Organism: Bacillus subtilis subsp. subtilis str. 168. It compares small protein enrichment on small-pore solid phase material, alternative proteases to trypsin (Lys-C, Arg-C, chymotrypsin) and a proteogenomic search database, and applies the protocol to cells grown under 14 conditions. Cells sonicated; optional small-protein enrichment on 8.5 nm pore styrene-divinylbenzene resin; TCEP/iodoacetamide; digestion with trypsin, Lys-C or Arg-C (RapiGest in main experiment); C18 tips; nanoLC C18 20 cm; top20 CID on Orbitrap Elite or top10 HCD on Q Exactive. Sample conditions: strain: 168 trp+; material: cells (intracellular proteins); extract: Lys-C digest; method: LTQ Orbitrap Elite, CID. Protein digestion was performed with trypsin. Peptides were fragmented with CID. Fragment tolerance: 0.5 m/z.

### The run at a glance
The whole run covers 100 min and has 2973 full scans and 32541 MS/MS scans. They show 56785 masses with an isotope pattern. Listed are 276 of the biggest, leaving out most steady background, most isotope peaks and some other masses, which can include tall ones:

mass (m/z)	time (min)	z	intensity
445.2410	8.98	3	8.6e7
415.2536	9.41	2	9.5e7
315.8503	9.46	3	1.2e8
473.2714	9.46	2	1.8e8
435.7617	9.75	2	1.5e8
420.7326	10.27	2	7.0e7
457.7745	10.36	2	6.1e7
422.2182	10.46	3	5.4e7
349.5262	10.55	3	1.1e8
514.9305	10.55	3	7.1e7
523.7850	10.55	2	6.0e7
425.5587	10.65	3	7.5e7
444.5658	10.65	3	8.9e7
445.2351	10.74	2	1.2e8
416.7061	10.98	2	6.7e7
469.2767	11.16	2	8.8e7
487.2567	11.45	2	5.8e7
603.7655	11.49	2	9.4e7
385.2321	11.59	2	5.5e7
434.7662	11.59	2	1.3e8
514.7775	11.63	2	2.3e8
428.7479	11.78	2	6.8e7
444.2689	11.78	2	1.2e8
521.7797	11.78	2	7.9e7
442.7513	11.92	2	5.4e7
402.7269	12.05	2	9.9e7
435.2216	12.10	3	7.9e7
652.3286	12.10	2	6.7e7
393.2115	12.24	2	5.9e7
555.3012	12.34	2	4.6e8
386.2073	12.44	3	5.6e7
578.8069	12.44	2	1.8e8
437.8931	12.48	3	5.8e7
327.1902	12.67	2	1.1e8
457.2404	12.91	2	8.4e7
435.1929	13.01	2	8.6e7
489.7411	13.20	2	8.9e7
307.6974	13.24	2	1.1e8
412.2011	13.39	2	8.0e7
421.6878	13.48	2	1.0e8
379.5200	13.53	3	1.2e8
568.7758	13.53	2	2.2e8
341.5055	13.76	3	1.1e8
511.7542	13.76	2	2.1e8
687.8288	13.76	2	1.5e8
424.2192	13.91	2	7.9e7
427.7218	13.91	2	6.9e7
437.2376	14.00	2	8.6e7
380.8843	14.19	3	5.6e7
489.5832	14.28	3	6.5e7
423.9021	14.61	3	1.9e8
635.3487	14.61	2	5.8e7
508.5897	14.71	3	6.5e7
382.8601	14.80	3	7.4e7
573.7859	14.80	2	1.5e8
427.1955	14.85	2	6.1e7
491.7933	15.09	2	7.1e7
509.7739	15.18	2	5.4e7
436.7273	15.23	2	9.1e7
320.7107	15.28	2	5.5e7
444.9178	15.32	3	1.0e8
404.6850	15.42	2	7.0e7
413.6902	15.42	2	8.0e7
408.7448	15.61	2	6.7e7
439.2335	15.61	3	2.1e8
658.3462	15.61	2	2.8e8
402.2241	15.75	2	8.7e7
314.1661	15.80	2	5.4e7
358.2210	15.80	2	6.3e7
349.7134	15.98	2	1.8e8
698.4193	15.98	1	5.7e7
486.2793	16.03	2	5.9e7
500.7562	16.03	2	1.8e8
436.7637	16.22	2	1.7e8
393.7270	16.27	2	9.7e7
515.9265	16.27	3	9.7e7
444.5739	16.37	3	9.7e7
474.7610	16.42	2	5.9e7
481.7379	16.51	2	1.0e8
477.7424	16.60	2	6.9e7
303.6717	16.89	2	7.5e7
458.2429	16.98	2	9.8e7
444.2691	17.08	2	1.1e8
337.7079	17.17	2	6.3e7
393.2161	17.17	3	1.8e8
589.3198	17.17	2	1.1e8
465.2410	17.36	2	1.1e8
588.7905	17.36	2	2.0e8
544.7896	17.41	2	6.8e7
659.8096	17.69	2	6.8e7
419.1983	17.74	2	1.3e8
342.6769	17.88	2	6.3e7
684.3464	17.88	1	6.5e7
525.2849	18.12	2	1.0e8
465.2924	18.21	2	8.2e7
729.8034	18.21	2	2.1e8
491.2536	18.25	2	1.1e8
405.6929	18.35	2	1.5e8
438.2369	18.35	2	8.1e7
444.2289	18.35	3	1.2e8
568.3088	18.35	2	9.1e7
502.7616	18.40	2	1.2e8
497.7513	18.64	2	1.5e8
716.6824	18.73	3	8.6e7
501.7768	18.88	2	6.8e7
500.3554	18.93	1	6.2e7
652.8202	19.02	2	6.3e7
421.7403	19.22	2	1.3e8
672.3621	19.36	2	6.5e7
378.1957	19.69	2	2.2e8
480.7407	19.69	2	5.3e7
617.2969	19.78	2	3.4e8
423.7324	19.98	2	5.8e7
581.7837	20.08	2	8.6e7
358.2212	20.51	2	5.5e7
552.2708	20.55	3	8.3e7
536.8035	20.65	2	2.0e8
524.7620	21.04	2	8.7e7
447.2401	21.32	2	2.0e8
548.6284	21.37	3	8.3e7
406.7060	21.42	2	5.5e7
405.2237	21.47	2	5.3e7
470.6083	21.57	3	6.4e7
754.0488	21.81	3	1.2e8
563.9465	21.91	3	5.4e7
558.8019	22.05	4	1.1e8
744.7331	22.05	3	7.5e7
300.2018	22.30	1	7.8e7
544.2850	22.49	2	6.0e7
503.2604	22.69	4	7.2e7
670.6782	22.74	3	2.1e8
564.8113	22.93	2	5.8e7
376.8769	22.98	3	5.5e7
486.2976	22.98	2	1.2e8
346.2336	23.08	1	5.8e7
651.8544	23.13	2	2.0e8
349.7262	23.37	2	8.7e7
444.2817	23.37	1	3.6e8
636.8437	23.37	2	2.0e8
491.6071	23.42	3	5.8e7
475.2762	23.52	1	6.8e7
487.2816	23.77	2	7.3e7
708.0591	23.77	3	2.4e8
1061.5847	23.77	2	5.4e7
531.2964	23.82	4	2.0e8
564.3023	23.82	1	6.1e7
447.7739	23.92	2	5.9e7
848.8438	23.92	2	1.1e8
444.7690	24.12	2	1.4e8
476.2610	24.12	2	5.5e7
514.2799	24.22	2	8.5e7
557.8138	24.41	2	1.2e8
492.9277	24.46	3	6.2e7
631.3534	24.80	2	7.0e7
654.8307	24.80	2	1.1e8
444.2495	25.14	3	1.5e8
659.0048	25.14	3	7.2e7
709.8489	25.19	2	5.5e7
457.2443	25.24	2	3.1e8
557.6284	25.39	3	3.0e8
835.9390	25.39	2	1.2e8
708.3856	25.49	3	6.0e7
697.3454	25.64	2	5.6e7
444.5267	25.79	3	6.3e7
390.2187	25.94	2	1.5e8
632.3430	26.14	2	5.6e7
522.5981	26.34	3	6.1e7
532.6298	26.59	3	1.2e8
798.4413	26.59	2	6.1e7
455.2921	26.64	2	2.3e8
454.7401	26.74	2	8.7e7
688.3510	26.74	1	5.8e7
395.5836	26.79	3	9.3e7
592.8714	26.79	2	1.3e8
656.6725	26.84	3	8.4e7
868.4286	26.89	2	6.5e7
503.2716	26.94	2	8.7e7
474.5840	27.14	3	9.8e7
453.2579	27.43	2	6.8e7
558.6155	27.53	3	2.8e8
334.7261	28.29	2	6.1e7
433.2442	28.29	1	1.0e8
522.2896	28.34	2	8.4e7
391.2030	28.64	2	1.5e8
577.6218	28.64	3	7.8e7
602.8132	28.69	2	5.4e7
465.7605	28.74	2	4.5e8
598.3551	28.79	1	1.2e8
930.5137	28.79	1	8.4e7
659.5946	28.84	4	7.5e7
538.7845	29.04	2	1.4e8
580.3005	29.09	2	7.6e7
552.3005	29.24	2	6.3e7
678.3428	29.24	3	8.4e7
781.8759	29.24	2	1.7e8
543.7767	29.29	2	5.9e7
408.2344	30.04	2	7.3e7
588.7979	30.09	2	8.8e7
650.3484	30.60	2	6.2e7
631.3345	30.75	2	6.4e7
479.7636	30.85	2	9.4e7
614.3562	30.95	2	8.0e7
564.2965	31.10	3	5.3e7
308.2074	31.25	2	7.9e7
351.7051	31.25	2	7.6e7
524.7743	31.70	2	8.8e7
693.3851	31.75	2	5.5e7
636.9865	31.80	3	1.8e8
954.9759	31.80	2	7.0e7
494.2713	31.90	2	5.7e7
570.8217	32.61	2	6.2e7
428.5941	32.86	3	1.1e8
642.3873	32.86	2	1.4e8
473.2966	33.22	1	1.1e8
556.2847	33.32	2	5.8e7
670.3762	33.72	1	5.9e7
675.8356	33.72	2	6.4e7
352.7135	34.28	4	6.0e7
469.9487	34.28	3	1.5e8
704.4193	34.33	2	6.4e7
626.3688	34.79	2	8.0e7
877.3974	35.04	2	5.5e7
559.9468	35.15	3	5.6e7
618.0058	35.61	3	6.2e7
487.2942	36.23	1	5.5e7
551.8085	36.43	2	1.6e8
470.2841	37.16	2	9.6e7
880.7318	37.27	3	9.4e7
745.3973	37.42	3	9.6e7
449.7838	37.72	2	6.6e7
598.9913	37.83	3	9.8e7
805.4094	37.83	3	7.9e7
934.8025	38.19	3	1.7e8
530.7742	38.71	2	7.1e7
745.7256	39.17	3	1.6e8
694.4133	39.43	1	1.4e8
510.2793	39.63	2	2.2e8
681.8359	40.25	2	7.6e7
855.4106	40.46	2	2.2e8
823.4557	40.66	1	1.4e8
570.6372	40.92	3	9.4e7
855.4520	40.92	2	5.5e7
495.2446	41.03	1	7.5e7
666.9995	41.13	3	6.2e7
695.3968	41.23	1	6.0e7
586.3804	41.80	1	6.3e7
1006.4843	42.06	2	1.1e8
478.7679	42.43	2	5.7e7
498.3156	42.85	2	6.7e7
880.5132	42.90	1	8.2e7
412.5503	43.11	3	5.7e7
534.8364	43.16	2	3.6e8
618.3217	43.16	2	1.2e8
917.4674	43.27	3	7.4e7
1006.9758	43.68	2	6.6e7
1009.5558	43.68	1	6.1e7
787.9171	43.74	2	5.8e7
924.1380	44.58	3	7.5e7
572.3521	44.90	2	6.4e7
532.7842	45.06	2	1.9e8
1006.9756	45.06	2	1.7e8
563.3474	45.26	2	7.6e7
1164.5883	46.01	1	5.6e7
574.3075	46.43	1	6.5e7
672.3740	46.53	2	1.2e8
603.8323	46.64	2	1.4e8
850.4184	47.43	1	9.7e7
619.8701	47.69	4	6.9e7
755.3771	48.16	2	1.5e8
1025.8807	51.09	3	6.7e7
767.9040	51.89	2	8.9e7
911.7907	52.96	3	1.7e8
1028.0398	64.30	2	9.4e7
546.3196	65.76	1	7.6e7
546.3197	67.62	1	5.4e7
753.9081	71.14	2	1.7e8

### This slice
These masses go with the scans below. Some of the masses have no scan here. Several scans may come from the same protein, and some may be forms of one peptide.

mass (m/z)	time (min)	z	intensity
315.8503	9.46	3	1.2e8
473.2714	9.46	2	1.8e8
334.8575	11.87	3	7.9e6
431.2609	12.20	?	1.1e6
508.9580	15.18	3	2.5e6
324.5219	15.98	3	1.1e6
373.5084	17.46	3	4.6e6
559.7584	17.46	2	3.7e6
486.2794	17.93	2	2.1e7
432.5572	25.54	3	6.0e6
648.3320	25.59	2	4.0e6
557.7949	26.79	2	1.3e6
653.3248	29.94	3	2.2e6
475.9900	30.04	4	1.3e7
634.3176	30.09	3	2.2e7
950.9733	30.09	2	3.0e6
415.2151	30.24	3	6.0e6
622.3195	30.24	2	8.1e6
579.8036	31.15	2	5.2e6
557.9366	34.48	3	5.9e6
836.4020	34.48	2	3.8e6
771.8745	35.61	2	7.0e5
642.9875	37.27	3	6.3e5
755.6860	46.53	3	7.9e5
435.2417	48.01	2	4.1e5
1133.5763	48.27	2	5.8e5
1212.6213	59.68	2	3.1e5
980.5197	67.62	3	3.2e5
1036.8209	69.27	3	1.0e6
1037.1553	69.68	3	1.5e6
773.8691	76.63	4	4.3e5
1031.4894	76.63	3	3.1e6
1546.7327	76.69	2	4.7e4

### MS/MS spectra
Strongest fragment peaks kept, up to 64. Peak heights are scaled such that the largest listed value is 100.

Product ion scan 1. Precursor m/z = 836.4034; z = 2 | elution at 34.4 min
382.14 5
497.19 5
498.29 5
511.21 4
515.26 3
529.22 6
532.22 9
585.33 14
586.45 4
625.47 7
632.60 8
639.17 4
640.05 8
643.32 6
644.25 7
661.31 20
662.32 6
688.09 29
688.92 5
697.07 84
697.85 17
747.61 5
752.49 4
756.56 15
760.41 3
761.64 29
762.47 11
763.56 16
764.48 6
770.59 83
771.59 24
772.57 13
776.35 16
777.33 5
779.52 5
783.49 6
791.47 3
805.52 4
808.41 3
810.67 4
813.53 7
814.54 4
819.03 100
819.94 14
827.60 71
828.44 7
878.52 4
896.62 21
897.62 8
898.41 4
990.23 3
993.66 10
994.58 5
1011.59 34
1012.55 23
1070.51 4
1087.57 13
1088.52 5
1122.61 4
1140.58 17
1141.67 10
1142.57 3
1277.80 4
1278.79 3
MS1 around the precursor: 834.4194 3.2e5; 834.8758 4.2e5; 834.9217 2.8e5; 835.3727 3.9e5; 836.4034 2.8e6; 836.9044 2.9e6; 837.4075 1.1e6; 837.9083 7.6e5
Peak annotations:
697.07,b12(2+)
770.59,b13(2+)
827.60,p-H2O(2+)
1011.59,b9
1012.55,b9 13C
896.62,b8
661.31,y5
1140.58,b10
776.35,y6
585.33,b5
1087.57,y9
1141.67,b10 13C
993.66,b9-H2O
532.22,y4
897.62,b8 13C
783.49,b7
643.32,y5-H2O
662.32,y5 13C
498.29,b4
777.33,y6 13C
1088.52,y9 13C
586.45,b5 13C
1122.61,b10-H2O
878.52,b8-H2O
1070.51,y9-NH3
1277.80,b11
1278.79,b11 13C
515.26,y4-NH3
Candidate: EVRLSPTIDEHDFN
Confidence: very high

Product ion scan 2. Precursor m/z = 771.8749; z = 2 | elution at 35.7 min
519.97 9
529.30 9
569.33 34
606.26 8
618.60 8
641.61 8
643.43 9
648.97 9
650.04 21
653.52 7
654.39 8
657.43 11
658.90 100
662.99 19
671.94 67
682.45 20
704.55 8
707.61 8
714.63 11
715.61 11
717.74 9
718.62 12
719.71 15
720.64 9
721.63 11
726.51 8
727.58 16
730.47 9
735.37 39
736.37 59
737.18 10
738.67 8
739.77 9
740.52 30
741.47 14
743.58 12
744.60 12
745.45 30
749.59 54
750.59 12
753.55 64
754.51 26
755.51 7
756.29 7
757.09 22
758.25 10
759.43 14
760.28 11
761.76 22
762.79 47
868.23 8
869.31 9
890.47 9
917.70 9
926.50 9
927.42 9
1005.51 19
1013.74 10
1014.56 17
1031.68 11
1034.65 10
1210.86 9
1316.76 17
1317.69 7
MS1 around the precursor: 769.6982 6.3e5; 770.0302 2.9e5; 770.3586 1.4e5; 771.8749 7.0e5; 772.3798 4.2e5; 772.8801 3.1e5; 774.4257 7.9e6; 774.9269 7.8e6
Peak annotations:
658.90,y11(2+)
762.79,p-H2O(2+)
1005.51,y8
1316.76,y11
1034.65,b9
890.47,y7
606.26,y5-H2O
1317.69,y11 13C
653.52,b6
Candidate: [Delta:H(2)C(2)]-LSPTIDEHDFNTK
Confidence: very low

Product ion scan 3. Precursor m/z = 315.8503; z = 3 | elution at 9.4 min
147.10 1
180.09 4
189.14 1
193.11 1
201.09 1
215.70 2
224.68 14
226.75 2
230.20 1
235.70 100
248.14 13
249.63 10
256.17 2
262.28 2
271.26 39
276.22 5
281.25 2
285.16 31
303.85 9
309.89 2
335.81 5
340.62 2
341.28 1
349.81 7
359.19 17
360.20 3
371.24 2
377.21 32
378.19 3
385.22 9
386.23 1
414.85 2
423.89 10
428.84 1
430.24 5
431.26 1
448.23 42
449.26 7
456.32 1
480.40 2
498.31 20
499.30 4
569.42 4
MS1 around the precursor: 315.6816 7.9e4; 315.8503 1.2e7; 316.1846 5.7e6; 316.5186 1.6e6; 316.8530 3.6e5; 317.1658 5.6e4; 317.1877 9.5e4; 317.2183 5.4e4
Peak annotations:
448.23,y4
377.21,y3
285.16,b5(2+)
498.31,b4
359.19,y3-H2O
224.68,y4(2+)
248.14,y2
249.63,b4(2+)
423.89,y7(2+)
385.22,b3
449.26,y4 13C
349.81,b6(2+)
430.24,y4-H2O
276.22,b5-H2O(2+)
569.42,b5
499.30,b4 13C
378.19,y3 13C
215.70,y4-H2O(2+)
414.85,y7-H2O(2+)
386.23,b3 13C
431.26,y4-H2O 13C
Candidate: VREIAETK
Confidence: very high

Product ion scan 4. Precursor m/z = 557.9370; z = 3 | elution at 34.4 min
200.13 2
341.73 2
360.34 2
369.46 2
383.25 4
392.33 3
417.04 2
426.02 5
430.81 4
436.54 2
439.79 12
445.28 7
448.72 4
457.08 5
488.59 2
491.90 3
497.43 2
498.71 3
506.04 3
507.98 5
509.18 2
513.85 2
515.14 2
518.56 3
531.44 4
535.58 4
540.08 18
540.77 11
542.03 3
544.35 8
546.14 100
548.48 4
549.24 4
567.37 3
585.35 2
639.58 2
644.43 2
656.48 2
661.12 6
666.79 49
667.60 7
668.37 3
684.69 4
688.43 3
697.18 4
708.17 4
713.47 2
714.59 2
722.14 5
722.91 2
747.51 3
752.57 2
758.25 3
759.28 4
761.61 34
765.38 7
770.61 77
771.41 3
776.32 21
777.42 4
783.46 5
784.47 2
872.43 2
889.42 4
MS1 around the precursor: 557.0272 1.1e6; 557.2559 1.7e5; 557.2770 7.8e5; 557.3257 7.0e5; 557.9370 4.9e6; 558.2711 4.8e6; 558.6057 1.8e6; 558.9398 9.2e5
The same neutral mass as scan 1, at another charge and at about the same time. The peaks in common include that scan's b5, b7, b13(2+) and y6.
Peak annotations:
770.61,b13(2+)
761.61,b13-H2O(2+)
776.32,y6
439.79,b8-H2O(2+)
544.35,y9(2+)
445.28,y7(2+)
783.46,b7
777.42,y6 13C
889.42,y7
567.37,b5-H2O
758.25,y6-H2O
392.33,b7(2+)
585.35,b5
784.47,b7 13C
Candidate: EVRLSPTIDEHDFN
Confidence: very high

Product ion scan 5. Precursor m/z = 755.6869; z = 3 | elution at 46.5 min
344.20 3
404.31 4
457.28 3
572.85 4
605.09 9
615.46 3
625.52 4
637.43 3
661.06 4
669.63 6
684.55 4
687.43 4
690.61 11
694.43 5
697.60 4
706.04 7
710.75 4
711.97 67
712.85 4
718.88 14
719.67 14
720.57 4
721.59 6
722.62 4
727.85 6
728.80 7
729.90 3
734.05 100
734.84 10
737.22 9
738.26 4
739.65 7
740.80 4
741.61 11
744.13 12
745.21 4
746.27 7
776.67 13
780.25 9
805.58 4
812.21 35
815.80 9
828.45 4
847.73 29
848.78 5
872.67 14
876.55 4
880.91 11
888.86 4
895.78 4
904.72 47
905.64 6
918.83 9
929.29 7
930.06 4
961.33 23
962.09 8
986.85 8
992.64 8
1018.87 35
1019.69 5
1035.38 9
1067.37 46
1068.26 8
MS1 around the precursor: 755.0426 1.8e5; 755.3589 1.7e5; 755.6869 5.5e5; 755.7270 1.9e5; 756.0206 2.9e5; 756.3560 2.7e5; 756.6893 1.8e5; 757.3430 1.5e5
Peak annotations:
711.97,y20(3+)
904.72,y17(2+)
1067.37,y20(2+)
1018.87,y19(2+)
812.21,y15(2+)
847.73,y16(2+)
961.33,y18(2+)
718.88,y13(2+)
776.67,y14(2+)
605.09,y11(2+)
404.31,y4
828.45,b8
344.20,b3
457.28,b4
Candidate: MPDLNAADVEAAM[Oxidation]RMVEGTAR isolated at M+1
Confidence: low
Competing matches: MPDLNAADVEAAMRM[Oxidation]VEGTAR isolated at M+1 (low); MPDLN[Deamidated]AADVEAAM[Oxidation]RMVEGTAR (very low)

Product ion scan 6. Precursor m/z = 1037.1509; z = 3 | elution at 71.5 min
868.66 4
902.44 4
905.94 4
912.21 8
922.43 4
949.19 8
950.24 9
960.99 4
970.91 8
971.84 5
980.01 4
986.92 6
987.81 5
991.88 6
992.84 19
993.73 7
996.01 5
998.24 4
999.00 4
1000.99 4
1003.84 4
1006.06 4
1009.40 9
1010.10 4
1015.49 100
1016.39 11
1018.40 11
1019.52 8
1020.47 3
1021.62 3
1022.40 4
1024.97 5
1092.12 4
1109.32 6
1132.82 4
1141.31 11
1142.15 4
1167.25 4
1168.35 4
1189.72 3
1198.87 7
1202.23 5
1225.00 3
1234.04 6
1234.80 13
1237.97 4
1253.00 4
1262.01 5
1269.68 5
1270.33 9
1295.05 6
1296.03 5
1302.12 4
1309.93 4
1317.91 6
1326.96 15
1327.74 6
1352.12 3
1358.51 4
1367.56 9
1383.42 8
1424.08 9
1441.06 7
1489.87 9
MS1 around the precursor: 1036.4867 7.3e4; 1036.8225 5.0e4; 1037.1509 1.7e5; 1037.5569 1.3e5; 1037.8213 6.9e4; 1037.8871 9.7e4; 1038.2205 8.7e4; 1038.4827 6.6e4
Peak annotations:
992.84,b28(3+)
1326.96,y25(2+)
1141.31,y21(2+)
1367.56,b26(2+)
1424.08,b27(2+)
1489.87,y28(2+)
Candidate: MPDLN[Deamidated]AADVEAAMRM[Oxidation]VEGTARSMGIVIED
Confidence: low
Competing matches: MPDLNAADVEAAMRM[Oxidation]VEGTAR[Deamidated]SMGIVIED (very low)
These differ only in where the modification sits.

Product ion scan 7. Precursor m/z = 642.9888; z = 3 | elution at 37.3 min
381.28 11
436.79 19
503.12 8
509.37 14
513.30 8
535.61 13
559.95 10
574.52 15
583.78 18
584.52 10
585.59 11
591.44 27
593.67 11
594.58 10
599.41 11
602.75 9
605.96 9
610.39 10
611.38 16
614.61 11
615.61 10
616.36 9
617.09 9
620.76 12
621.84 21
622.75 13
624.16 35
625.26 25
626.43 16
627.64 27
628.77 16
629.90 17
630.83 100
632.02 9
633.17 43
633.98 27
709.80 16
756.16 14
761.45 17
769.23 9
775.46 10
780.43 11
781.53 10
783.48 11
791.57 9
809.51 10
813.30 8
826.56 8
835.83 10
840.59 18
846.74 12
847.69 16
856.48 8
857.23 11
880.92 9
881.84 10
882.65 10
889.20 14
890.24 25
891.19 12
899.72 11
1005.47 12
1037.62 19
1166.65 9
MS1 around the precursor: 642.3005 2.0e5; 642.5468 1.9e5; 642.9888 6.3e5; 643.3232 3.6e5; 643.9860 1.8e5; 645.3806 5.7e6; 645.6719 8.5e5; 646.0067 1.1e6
Peak annotations:
624.16,y5
890.24,y7
1037.62,b9
840.59,b14(2+)
583.78,b10(2+)
761.45,y6
611.38,b5
709.80,b12(2+)
509.37,y4
1005.47,y8
783.48,b13(2+)
809.51,b7
610.39,y10(2+)
559.95,y9(2+)
791.57,b7-H2O
1166.65,b10
503.12,y8(2+)
Candidate: [Delta:H(2)C(2)]-EVRLSPTIDEHDFNTK
Confidence: moderate

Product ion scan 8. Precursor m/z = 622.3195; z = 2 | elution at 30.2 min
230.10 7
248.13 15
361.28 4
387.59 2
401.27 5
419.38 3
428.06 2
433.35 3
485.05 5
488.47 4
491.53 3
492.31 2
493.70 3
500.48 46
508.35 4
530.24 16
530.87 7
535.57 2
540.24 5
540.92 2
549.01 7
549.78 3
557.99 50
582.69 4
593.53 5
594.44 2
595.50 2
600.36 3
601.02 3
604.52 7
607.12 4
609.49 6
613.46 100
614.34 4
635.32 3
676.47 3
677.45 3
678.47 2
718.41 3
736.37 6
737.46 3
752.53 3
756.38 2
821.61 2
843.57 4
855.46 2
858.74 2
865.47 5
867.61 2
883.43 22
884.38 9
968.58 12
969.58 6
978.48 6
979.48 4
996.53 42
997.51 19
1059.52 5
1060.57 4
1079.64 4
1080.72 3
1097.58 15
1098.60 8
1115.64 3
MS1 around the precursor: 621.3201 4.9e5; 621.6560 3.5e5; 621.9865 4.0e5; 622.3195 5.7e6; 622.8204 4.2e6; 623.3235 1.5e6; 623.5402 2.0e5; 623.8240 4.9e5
Peak annotations:
613.46,p-H2O(2+)
557.99,y9(2+)
500.48,y8(2+)
996.53,b8
883.43,b7
997.51,b8 13C
1097.58,b9
248.13,y2
968.58,a8
884.38,b7 13C
1098.60,b9 13C
978.48,b8-H2O
609.49,y5
736.37,b6
865.47,b7-H2O
401.27,b3
843.57,y7
1079.64,b9-H2O
361.28,y3
508.35,y4
1080.72,b9-H2O 13C
635.32,b5
718.41,b6-H2O
737.46,b6 13C
756.38,y6
855.46,a7
Candidate: EDRSFTFITK
Confidence: very high

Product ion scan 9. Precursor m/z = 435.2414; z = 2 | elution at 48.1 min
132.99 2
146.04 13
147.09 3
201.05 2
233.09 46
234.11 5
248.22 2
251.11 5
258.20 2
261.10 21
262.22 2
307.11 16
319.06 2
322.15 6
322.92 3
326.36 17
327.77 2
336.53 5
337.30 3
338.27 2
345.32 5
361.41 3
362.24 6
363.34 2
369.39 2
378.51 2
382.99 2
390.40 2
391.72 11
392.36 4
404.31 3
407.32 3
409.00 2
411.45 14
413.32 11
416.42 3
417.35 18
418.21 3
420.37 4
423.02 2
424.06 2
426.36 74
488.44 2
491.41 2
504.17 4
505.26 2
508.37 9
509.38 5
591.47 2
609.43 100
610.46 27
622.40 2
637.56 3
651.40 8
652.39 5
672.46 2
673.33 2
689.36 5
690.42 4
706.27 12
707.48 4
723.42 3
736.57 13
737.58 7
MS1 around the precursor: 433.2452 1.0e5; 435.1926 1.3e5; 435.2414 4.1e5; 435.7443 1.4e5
Compared with scan 8, the neutral mass is about 374.16 Da lighter. Recurring here: scan 8's y2, y3, y4 and y5. Moved by the same mass: scan 8's b5 to 261.10 (b2 here), b6 to 362.24 (b3 here), b8 to 622.40 (b5 here), b9 to 723.42 (b6 here).
Peak annotations:
609.43,y5
426.36,p-H2O(2+)
233.09,a2
610.46,y5 13C
261.10,b2
508.37,y4
362.24,b3
361.41,y3
723.42,b6
622.40,b5
248.22,y2
591.47,y5-H2O
363.34,b3 13C
Candidate: [Delta:H(2)C(2)]-SFTFITK
Confidence: moderate

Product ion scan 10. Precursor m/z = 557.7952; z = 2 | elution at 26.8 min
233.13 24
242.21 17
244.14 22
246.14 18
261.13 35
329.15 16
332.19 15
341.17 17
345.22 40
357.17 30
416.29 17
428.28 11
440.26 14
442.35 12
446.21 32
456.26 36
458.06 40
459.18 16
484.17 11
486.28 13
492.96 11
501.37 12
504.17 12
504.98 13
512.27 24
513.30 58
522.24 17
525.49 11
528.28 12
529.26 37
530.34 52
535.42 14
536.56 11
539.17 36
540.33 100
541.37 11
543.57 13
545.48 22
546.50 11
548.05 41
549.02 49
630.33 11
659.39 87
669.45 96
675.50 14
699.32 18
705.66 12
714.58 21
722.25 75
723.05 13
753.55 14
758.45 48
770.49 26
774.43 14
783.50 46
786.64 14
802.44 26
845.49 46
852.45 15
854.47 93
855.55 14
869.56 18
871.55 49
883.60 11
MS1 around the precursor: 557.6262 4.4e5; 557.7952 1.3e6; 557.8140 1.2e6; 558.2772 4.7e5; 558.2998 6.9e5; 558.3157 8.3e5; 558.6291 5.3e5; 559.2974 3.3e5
Peak annotations:
659.39,y6
513.30,b9(2+)
871.55,y8
549.02,p-H2O(2+)
758.45,y7
456.26,b4
357.17,b3
244.14,b2
545.48,y5
869.56,b8
246.14,y2
699.32,b6
416.29,y4
329.15,a3
852.45,b8-NH3
528.28,y5-NH3
428.28,a4
Candidate: DQLVNEGIRA
Confidence: very high

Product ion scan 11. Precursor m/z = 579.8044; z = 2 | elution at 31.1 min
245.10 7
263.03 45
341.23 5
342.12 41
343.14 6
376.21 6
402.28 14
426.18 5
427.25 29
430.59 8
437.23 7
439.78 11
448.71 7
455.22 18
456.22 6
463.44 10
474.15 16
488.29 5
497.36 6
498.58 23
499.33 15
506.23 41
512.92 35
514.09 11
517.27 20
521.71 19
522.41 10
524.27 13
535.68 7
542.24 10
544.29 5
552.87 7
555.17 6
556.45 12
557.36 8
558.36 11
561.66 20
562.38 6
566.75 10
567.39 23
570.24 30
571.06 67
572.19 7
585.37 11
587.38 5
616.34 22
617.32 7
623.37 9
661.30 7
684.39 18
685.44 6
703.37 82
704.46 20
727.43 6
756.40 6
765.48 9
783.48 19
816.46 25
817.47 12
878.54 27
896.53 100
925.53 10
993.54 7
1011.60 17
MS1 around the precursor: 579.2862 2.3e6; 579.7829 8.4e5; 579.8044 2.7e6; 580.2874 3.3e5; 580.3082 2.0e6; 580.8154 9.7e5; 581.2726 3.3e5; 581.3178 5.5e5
Compared with scan 4, the neutral mass is about 513.19 Da lighter. Recurring here: that scan's b5 and b7. Shifted by that mass: that scan's y6 to 263.03 (y2 here), y7 to 376.21 (y3 here).
Peak annotations:
896.53,b8
571.06,p-H2O(2+)
263.03,y2
506.23,b9(2+) or y9-H2O(2+)
878.54,b8-H2O
567.39,b5-H2O
783.48,b7
1011.60,b9
585.37,b5
765.48,b7-H2O
661.30,y6
245.10,y2-H2O
993.54,b9-H2O
376.21,y3
756.40,y7-H2O
Candidate: EVRLSPTIDE
Confidence: very high

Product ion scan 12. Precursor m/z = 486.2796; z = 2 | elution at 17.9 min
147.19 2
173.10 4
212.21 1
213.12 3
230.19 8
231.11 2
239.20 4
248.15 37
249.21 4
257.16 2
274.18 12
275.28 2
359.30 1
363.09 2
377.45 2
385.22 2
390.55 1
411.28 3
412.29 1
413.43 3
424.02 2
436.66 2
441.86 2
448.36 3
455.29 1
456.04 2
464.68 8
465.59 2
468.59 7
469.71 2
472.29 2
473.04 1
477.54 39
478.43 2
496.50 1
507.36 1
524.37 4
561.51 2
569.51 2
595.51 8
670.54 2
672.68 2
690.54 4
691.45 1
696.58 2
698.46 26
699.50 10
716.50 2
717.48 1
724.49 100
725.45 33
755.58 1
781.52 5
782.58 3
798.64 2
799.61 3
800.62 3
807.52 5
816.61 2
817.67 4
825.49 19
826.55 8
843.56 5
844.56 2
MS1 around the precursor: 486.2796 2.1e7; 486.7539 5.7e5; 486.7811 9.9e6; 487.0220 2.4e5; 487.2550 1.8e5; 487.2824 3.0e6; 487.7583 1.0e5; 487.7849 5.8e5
Peak annotations:
724.49,b6
477.54,p-H2O(2+)
248.15,y2
725.45,b6 13C
825.49,b7
595.51,b5
826.55,b7 13C
230.19,y2-H2O
807.52,b7-H2O
524.37,b4
690.54,y6
411.28,b3
448.36,y4
147.19,y1
691.45,y6 13C
412.29,b3 13C
Candidate: [Delta:H(2)C(2)]-VREIAETK
Confidence: very low

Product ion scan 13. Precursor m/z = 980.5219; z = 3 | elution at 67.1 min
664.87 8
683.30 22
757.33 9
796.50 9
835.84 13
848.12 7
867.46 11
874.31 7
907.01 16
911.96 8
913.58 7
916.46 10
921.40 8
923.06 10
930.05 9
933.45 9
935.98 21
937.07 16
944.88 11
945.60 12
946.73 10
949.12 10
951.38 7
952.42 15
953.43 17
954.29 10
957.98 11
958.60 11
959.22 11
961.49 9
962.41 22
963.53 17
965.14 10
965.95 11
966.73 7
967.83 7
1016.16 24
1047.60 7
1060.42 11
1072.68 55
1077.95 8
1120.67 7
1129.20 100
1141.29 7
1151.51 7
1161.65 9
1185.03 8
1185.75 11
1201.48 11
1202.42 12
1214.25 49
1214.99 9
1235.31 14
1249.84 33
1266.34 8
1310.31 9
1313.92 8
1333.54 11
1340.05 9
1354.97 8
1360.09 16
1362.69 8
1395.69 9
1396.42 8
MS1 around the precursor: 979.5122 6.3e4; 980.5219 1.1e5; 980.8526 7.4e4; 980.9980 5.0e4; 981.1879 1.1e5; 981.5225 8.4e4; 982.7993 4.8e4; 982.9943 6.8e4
Peak annotations:
1129.20,y19(2+)
1072.68,y18(2+)
1214.25,y21(2+)
1249.84,y22(2+)
1016.16,y17(2+)
683.30,b7
1185.75,y20(2+)
796.50,b8
1313.92,y23(2+)
967.83,y16(2+)
913.58,b17(2+)
Candidate: [Delta:H(2)C(2)]-TADQAGLIIPVEISVYEDRSFTFITK
Confidence: very low

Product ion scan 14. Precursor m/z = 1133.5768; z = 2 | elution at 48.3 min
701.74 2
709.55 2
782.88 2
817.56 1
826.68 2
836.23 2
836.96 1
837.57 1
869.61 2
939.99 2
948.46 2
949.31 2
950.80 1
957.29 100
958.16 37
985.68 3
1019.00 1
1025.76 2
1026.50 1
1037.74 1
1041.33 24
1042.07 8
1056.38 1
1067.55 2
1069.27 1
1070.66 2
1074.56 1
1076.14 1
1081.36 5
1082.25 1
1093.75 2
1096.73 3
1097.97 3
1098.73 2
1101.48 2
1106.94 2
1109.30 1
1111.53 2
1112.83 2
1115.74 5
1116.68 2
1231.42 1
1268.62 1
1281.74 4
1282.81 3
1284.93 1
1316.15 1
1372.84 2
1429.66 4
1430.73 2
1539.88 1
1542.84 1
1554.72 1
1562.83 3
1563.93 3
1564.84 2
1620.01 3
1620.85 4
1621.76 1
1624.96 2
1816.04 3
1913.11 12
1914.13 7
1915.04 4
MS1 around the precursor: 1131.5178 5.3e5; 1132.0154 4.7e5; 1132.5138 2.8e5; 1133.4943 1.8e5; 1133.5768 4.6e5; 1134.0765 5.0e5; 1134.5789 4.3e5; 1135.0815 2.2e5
Peak annotations:
957.29,y19(2+)
1041.33,y21(2+)
1913.11,y19
1914.13,y19 13C
985.68,b11
1620.01,y16
1562.83,y15
1563.93,y15 13C
1816.04,y18
1096.73,y10
Candidate: ANPAPPVGPALGQAGVNIMGFC[Carbamidomethyl]K
Confidence: very high

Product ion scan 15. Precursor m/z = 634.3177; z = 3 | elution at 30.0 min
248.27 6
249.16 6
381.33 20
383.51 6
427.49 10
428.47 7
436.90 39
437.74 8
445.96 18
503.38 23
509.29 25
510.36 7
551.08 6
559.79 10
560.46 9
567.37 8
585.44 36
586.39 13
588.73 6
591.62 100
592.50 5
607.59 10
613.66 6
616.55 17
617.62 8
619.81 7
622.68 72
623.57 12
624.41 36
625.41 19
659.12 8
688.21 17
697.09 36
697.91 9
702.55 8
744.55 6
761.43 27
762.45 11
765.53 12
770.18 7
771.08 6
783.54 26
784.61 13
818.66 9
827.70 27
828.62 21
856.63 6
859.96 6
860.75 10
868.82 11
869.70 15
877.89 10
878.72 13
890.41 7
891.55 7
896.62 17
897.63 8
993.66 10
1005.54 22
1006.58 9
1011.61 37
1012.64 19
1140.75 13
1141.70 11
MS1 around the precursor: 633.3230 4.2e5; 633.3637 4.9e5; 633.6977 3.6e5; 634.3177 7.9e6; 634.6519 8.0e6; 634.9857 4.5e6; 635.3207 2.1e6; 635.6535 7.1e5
Relative to scan 1, this peptide measures about 229.14 Da heavier. The peaks in common include scan 1's b5, b7, b8, b9, b10 and b12(2+). Moved by the same mass: that scan's y4 to 761.43 (y6 here), y5 to 890.41 (y7 here), y6 to 1005.54 (y8 here).
Peak annotations:
591.62,y15(3+)
1011.61,b9
624.41,y5
697.09,b12(2+)
585.44,b5
827.70,b14(2+)
761.43,y6
783.54,b7
509.29,y4
503.38,y8(2+)
1005.54,y8
381.33,y6(2+)
1012.64,b9 13C
625.41,y5 13C
445.96,y7(2+)
896.62,b8
1140.75,b10
586.39,b5 13C
784.61,b7 13C
765.53,b7-H2O
1141.70,b10 13C
762.45,y6 13C
559.79,y9(2+)
993.66,b9-H2O
818.66,b14-H2O(2+)
1006.58,y8 13C
702.55,y12(2+)
897.63,b8 13C
659.12,y11(2+)
567.37,b5-H2O
890.41,y7
510.36,y4 13C
248.27,y2
551.08,y9-H2O(2+)
Candidate: EVRLSPTIDEHDFNTK
Confidence: very high

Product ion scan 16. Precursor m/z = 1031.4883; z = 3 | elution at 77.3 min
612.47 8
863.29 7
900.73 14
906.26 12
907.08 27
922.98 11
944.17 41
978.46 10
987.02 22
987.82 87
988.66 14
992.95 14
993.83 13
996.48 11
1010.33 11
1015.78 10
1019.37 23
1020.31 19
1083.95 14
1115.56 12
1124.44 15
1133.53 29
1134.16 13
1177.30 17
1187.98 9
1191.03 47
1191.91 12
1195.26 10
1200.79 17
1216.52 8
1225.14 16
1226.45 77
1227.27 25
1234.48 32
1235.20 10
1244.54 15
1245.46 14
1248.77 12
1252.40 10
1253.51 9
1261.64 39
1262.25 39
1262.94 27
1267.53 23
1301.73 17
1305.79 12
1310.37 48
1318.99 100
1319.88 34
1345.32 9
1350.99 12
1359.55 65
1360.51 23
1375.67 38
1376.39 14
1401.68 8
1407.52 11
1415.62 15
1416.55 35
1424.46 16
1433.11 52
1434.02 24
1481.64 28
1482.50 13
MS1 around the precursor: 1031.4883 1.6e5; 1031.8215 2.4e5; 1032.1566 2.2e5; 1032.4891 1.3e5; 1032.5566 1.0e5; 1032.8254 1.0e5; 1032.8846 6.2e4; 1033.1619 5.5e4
Peak annotations:
1318.99,y25(2+)
1226.45,y23(2+)
1359.55,b26(2+)
1433.11,y27(2+)
1191.03,y22(2+)
944.17,b27(3+)
1261.64,y24(2+)
1133.53,y21(2+)
1481.64,y28(2+)
1019.37,y9 or y19(2+)
1415.62,b27(2+)
1083.95,y20(2+)
1248.77,y12
1115.56,b21(2+)
922.98,b17(2+)
863.29,y8
Candidate: MPDLNAADVEAAMRMVEGTARSMGIVIED
Confidence: very high

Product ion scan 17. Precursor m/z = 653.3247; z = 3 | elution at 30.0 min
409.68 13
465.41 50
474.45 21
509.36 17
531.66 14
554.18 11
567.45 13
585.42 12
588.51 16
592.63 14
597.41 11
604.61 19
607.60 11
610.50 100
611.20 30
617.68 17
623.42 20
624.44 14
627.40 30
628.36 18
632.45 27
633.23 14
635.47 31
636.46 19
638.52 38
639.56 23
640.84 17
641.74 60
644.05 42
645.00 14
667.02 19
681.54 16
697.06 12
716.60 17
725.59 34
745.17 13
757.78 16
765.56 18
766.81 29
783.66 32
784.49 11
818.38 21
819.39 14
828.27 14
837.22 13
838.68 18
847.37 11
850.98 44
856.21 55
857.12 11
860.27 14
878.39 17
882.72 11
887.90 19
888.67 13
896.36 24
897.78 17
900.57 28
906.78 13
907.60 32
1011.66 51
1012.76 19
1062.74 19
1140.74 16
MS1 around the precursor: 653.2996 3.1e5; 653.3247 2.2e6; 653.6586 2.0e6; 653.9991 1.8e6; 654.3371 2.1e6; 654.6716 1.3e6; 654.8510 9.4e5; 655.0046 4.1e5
Against scan 15, the neutral mass is about 57.02 Da heavier. Shared peaks include that scan's b5, b7, b9, b10 and y4. Moved by the same mass, divided by the ion's charge: scan 15's b12(2+) to 725.59, b14(2+) to 856.21, y6 to 818.38, y7(2+) to 474.45, y9(2+) to 588.51.
Peak annotations:
610.50,y15(3+)
856.21,b14(2+)
1011.66,b9
725.59,b12(2+)
783.66,b7
818.38,y6
474.45,y7(2+)
1012.76,b9 13C
765.56,b7-H2O
509.36,y4
1140.74,b10
588.51,y9(2+)
819.39,y6 13C
567.45,b5-H2O
585.42,b5
784.49,b7 13C
Candidate: EVRLSPTIDEH[Carbamidomethyl]DFNTK
Confidence: low
Competing matches: EVRLSPTIDEHD[Carbamidomethyl]FNTK (very low)
These differ only in where the modification sits.

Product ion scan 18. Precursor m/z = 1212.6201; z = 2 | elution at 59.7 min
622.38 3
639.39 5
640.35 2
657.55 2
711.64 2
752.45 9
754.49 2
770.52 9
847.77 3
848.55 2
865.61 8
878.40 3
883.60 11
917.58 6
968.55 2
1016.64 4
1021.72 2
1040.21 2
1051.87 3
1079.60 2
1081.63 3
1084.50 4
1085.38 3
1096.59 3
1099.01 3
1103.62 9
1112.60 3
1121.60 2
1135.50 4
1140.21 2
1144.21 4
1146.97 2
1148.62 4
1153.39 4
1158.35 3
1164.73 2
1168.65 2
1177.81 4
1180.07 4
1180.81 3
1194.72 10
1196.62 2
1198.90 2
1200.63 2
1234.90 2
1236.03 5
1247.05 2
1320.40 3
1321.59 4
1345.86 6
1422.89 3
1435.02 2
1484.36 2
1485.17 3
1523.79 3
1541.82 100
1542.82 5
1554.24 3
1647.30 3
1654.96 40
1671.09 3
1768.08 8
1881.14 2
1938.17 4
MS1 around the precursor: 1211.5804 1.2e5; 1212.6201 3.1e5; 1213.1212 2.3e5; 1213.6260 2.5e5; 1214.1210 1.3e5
Peak annotations:
1541.82,y13
1654.96,y14
883.60,b9
770.52,b8
752.45,b8-H2O
1103.62,y9
865.61,b9-H2O
1768.08,y15
917.58,y7
1345.86,y11
639.39,b7-H2O
1542.82,y13 13C
1016.64,y8
1938.17,y17
1180.81,a12
1671.09,b16
1523.79,y13-H2O
1881.14,y16
657.55,b7
754.49,y6
Candidate: TADQAGLIIPVEISVYEDRSFT
Confidence: very high

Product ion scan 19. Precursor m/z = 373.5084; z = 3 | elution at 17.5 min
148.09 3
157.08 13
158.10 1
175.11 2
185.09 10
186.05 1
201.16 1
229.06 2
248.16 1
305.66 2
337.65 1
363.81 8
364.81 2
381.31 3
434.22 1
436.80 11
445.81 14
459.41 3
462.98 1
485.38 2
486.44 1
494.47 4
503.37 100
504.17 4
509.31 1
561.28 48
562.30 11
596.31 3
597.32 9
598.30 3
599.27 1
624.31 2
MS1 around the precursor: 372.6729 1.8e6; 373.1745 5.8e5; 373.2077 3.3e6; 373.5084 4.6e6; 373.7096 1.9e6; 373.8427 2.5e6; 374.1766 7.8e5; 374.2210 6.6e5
Relative to scan 15, this peptide measures about 782.43 Da lighter. Shared peaks include scan 15's y6(2+), y7(2+) and y8(2+). Moved by the same mass: scan 15's b9 to 229.06 (b2 here).
Peak annotations:
503.37,y8(2+)
445.81,y7(2+)
381.31,y6(2+)
229.06,b2
Candidate: IDEHDFNTK
Confidence: very high

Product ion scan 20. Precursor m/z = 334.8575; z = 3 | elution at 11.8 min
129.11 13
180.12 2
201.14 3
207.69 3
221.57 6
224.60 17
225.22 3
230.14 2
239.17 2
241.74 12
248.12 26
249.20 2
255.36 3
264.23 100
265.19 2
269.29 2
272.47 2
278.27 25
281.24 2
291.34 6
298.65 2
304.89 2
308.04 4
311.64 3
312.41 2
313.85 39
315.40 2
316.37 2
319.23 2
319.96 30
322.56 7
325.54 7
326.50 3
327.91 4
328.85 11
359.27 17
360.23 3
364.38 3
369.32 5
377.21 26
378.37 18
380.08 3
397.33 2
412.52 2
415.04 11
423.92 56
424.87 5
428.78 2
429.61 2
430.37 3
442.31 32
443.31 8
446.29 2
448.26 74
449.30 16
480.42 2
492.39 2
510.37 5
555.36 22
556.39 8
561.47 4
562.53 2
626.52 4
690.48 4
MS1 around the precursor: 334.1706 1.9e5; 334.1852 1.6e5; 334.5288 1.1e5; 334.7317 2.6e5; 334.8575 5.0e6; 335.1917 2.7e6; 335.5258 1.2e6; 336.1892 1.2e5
Compared with scan 3, this peptide measures about 57.02 Da heavier. The peaks in common include scan 3's y2, y3, y4, y4(2+) and y7(2+). Moved by the same mass, divided by the ion's charge: scan 3's b3 to 442.31, b4 to 555.36, b4(2+) to 278.27, b5 to 626.52, b5(2+) to 313.85.
Peak annotations:
448.26,y4
423.92,y7(2+)
313.85,b5(2+)
442.31,b3
248.12,y2
377.21,y3
278.27,b4(2+)
555.36,b4
359.27,y3-H2O
224.60,y4(2+)
449.30,y4 13C
129.11,a1 or y1-H2O
328.85,p-H2O(3+)
556.39,b4 13C
443.31,b3 13C
626.52,b5
561.47,y5
690.48,y6
428.78,b7(2+)
230.14,y2-H2O
281.24,y5(2+)
562.53,y5 13C
Candidate: [Carbamidomethyl]-VREIAETK
Confidence: moderate

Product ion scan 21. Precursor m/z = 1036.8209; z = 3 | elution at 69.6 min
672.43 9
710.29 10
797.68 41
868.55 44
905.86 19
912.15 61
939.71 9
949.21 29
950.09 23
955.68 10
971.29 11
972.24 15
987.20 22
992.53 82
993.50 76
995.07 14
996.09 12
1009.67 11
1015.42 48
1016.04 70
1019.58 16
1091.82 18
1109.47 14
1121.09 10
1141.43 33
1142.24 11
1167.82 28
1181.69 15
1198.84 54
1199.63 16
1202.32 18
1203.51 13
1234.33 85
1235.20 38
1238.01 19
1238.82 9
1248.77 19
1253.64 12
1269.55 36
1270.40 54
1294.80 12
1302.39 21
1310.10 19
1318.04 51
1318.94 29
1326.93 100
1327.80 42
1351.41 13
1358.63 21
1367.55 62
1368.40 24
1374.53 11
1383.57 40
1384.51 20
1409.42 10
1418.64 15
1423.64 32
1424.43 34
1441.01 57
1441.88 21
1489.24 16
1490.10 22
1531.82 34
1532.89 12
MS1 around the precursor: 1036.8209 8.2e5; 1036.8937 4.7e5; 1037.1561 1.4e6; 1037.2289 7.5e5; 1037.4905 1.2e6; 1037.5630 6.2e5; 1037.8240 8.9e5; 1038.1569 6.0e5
Against scan 16, the neutral mass is about 16.00 Da heavier. Shared peaks include scan 16's y12. Moved by the same mass, divided by the ion's charge: that scan's b26(2+) to 1367.55, b27(2+) to 1423.64, y20(2+) to 1091.82, y21(2+) to 1141.43, y22(2+) to 1198.84.
Peak annotations:
1326.93,y25(2+)
1234.33,y23(2+)
992.53,b28(3+)
1367.55,b26(2+)
912.15,b26(3+)
1441.01,y27(2+)
1198.84,y22(2+)
1318.04,b25(2+)
1383.57,y26(2+)
1269.55,y24(2+)
1141.43,y21(2+)
1423.64,b27(2+)
1248.77,y12
1091.82,y20(2+)
1489.24,y28(2+)
1019.58,y9
1109.47,b11-H2O
Candidate: MPDLNAADVEAAMRM[Oxidation]VEGTARSMGIVIED
Confidence: low
Competing matches: MPDLNAADVEAAM[Oxidation]RMVEGTARSMGIVIED (low)
These differ only in where the modification sits.

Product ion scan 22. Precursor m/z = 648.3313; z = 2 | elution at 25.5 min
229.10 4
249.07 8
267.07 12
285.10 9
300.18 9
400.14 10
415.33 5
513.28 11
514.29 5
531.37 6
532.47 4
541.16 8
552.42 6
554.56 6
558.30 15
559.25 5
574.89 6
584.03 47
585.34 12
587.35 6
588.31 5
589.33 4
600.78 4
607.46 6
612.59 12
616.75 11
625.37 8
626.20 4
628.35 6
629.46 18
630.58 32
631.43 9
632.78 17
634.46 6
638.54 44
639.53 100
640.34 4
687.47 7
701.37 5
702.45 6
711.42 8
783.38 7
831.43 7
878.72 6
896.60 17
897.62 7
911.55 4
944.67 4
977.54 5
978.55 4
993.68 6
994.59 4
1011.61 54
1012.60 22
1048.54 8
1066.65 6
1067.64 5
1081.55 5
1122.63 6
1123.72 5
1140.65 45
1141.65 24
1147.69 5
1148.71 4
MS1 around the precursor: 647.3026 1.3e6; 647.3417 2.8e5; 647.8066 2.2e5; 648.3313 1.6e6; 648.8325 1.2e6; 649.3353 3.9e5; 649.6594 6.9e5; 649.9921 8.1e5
Compared with scan 11, the neutral mass is about 137.05 Da heavier. Recurring here: that scan's b5, b7, b8 and b9. Moved by the same mass: scan 11's y2 to 400.14 (y3 here), y3 to 513.28 (y4 here).
Peak annotations:
639.53,p-H2O(2+)
1011.61,b9
584.03,y10(2+)
1140.65,b10
1141.65,b10 13C
1012.60,b9 13C
896.60,b8
585.34,b5
267.07,y2-H2O
513.28,y4
400.14,y3
285.10,y2
711.42,y6
897.62,b8 13C
783.38,b7
993.68,b9-H2O
1122.63,b10-H2O
514.29,y4 13C
229.10,b2
911.55,y8
Candidate: EVRLSPTIDEH
Confidence: very high

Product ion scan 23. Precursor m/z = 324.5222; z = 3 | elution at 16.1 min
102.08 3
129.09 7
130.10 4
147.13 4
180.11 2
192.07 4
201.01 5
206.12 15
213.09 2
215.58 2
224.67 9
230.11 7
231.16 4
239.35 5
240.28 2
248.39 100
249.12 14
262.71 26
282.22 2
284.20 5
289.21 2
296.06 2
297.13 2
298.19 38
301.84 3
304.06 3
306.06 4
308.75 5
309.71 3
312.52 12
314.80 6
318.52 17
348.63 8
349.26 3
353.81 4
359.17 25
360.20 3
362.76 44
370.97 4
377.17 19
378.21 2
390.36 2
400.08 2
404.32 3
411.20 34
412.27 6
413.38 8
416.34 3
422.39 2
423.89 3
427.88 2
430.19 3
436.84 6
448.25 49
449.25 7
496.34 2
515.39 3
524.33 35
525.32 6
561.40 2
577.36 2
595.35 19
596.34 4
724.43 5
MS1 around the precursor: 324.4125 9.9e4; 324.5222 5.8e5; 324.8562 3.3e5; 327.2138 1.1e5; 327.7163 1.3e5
Compared with scan 3, the neutral mass is about 26.02 Da heavier. Recurring here: that scan's y3, y4, y4(2+) and y7(2+). Moved by the same mass, divided by the ion's charge: scan 3's b3 to 411.20, b4 to 524.33, b4(2+) to 262.71, b5 to 595.35, b5(2+) to 298.19.
Peak annotations:
448.25,y4
362.76,b6(2+)
298.19,b5(2+)
524.33,b4
411.20,b3
262.71,b4(2+)
359.17,y3-H2O
595.35,b5
377.17,y3
318.52,p-H2O(3+)
206.12,b3(2+)
224.67,y4(2+)
449.25,y4 13C
129.09,y1-H2O
230.11,y2-H2O
525.32,b4 13C
412.27,b3 13C
724.43,b6
596.34,b5 13C
147.13,y1
423.89,y7(2+)
378.21,y3 13C
577.36,b5-H2O
561.40,y5
282.22,b2
Candidate: [Delta:H(2)C(2)]-VREIAETK
Confidence: high

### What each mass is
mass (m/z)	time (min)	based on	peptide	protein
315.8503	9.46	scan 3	VREIAETK	rplK
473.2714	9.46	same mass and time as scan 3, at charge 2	VREIAETK	rplK
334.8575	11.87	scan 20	[Carbamidomethyl]-VREIAETK (uncertain)	rplK, if the peptide is right
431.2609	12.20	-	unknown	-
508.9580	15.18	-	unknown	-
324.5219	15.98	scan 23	[Delta:H(2)C(2)]-VREIAETK	rplK
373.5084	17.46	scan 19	IDEHDFNTK	infC
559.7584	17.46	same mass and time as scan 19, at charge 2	IDEHDFNTK	infC
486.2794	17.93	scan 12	[Delta:H(2)C(2)]-VREIAETK (only a guess)	rplK, if the peptide is right
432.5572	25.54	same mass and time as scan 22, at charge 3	EVRLSPTIDEH	infC
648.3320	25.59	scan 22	EVRLSPTIDEH	infC
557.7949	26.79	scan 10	DQLVNEGIRA	infC
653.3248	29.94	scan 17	EVRLSPTIDEH[Carbamidomethyl]DFNTK (site uncertain)	infC
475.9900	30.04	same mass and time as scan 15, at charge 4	EVRLSPTIDEHDFNTK	infC
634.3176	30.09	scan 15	EVRLSPTIDEHDFNTK	infC
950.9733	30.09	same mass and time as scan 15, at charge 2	EVRLSPTIDEHDFNTK	infC
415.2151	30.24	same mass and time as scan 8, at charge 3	EDRSFTFITK	rplK
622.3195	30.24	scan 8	EDRSFTFITK	rplK
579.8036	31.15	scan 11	EVRLSPTIDE	infC
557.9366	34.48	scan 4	EVRLSPTIDEHDFN	infC
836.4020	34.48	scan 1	EVRLSPTIDEHDFN	infC
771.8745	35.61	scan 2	[Delta:H(2)C(2)]-LSPTIDEHDFNTK (only a guess)	infC, if the peptide is right
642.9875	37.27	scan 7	[Delta:H(2)C(2)]-EVRLSPTIDEHDFNTK (uncertain)	infC, if the peptide is right
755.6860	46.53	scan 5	MPDLNAADVEAAM[Oxidation]RMVEGTAR isolated at M+1 (modification uncertain)	rplK
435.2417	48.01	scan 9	[Delta:H(2)C(2)]-SFTFITK (uncertain)	rplK, if the peptide is right
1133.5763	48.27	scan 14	ANPAPPVGPALGQAGVNIMGFC[Carbamidomethyl]K	rplK
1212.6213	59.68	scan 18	TADQAGLIIPVEISVYEDRSFT	rplK
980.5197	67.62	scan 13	[Delta:H(2)C(2)]-TADQAGLIIPVEISVYEDRSFTFITK (only a guess)	rplK, if the peptide is right
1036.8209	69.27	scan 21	MPDLNAADVEAAMRM[Oxidation]VEGTARSMGIVIED (site uncertain)	rplK
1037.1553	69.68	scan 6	MPDLN[Deamidated]AADVEAAMRM[Oxidation]VEGTARSMGIVIED (uncertain)	rplK, if the peptide is right
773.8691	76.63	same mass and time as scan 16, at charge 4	MPDLNAADVEAAMRMVEGTARSMGIVIED	rplK
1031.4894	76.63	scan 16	MPDLNAADVEAAMRMVEGTARSMGIVIED	rplK
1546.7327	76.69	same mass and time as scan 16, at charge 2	MPDLNAADVEAAMRMVEGTARSMGIVIED	rplK

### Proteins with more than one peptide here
- Scans 1, 4, 10, 11, 15, 17, 19 and 22: 6 peptides of Translation initiation factor IF-3 (infC, P55872). These scans cover residues 5-14 and 88-103 of its 173 residues. Scans 2 and 7 may belong here too.
- Scans 3, 5, 8, 14, 16, 18, 21 and 23: 6 peptides of Large ribosomal subunit protein uL11 (rplK, Q06796). These scans cover residues 18-40, 46-71 and 105-141 of its 141 residues. Scans 6, 9, 12, 13 and 20 may belong here too.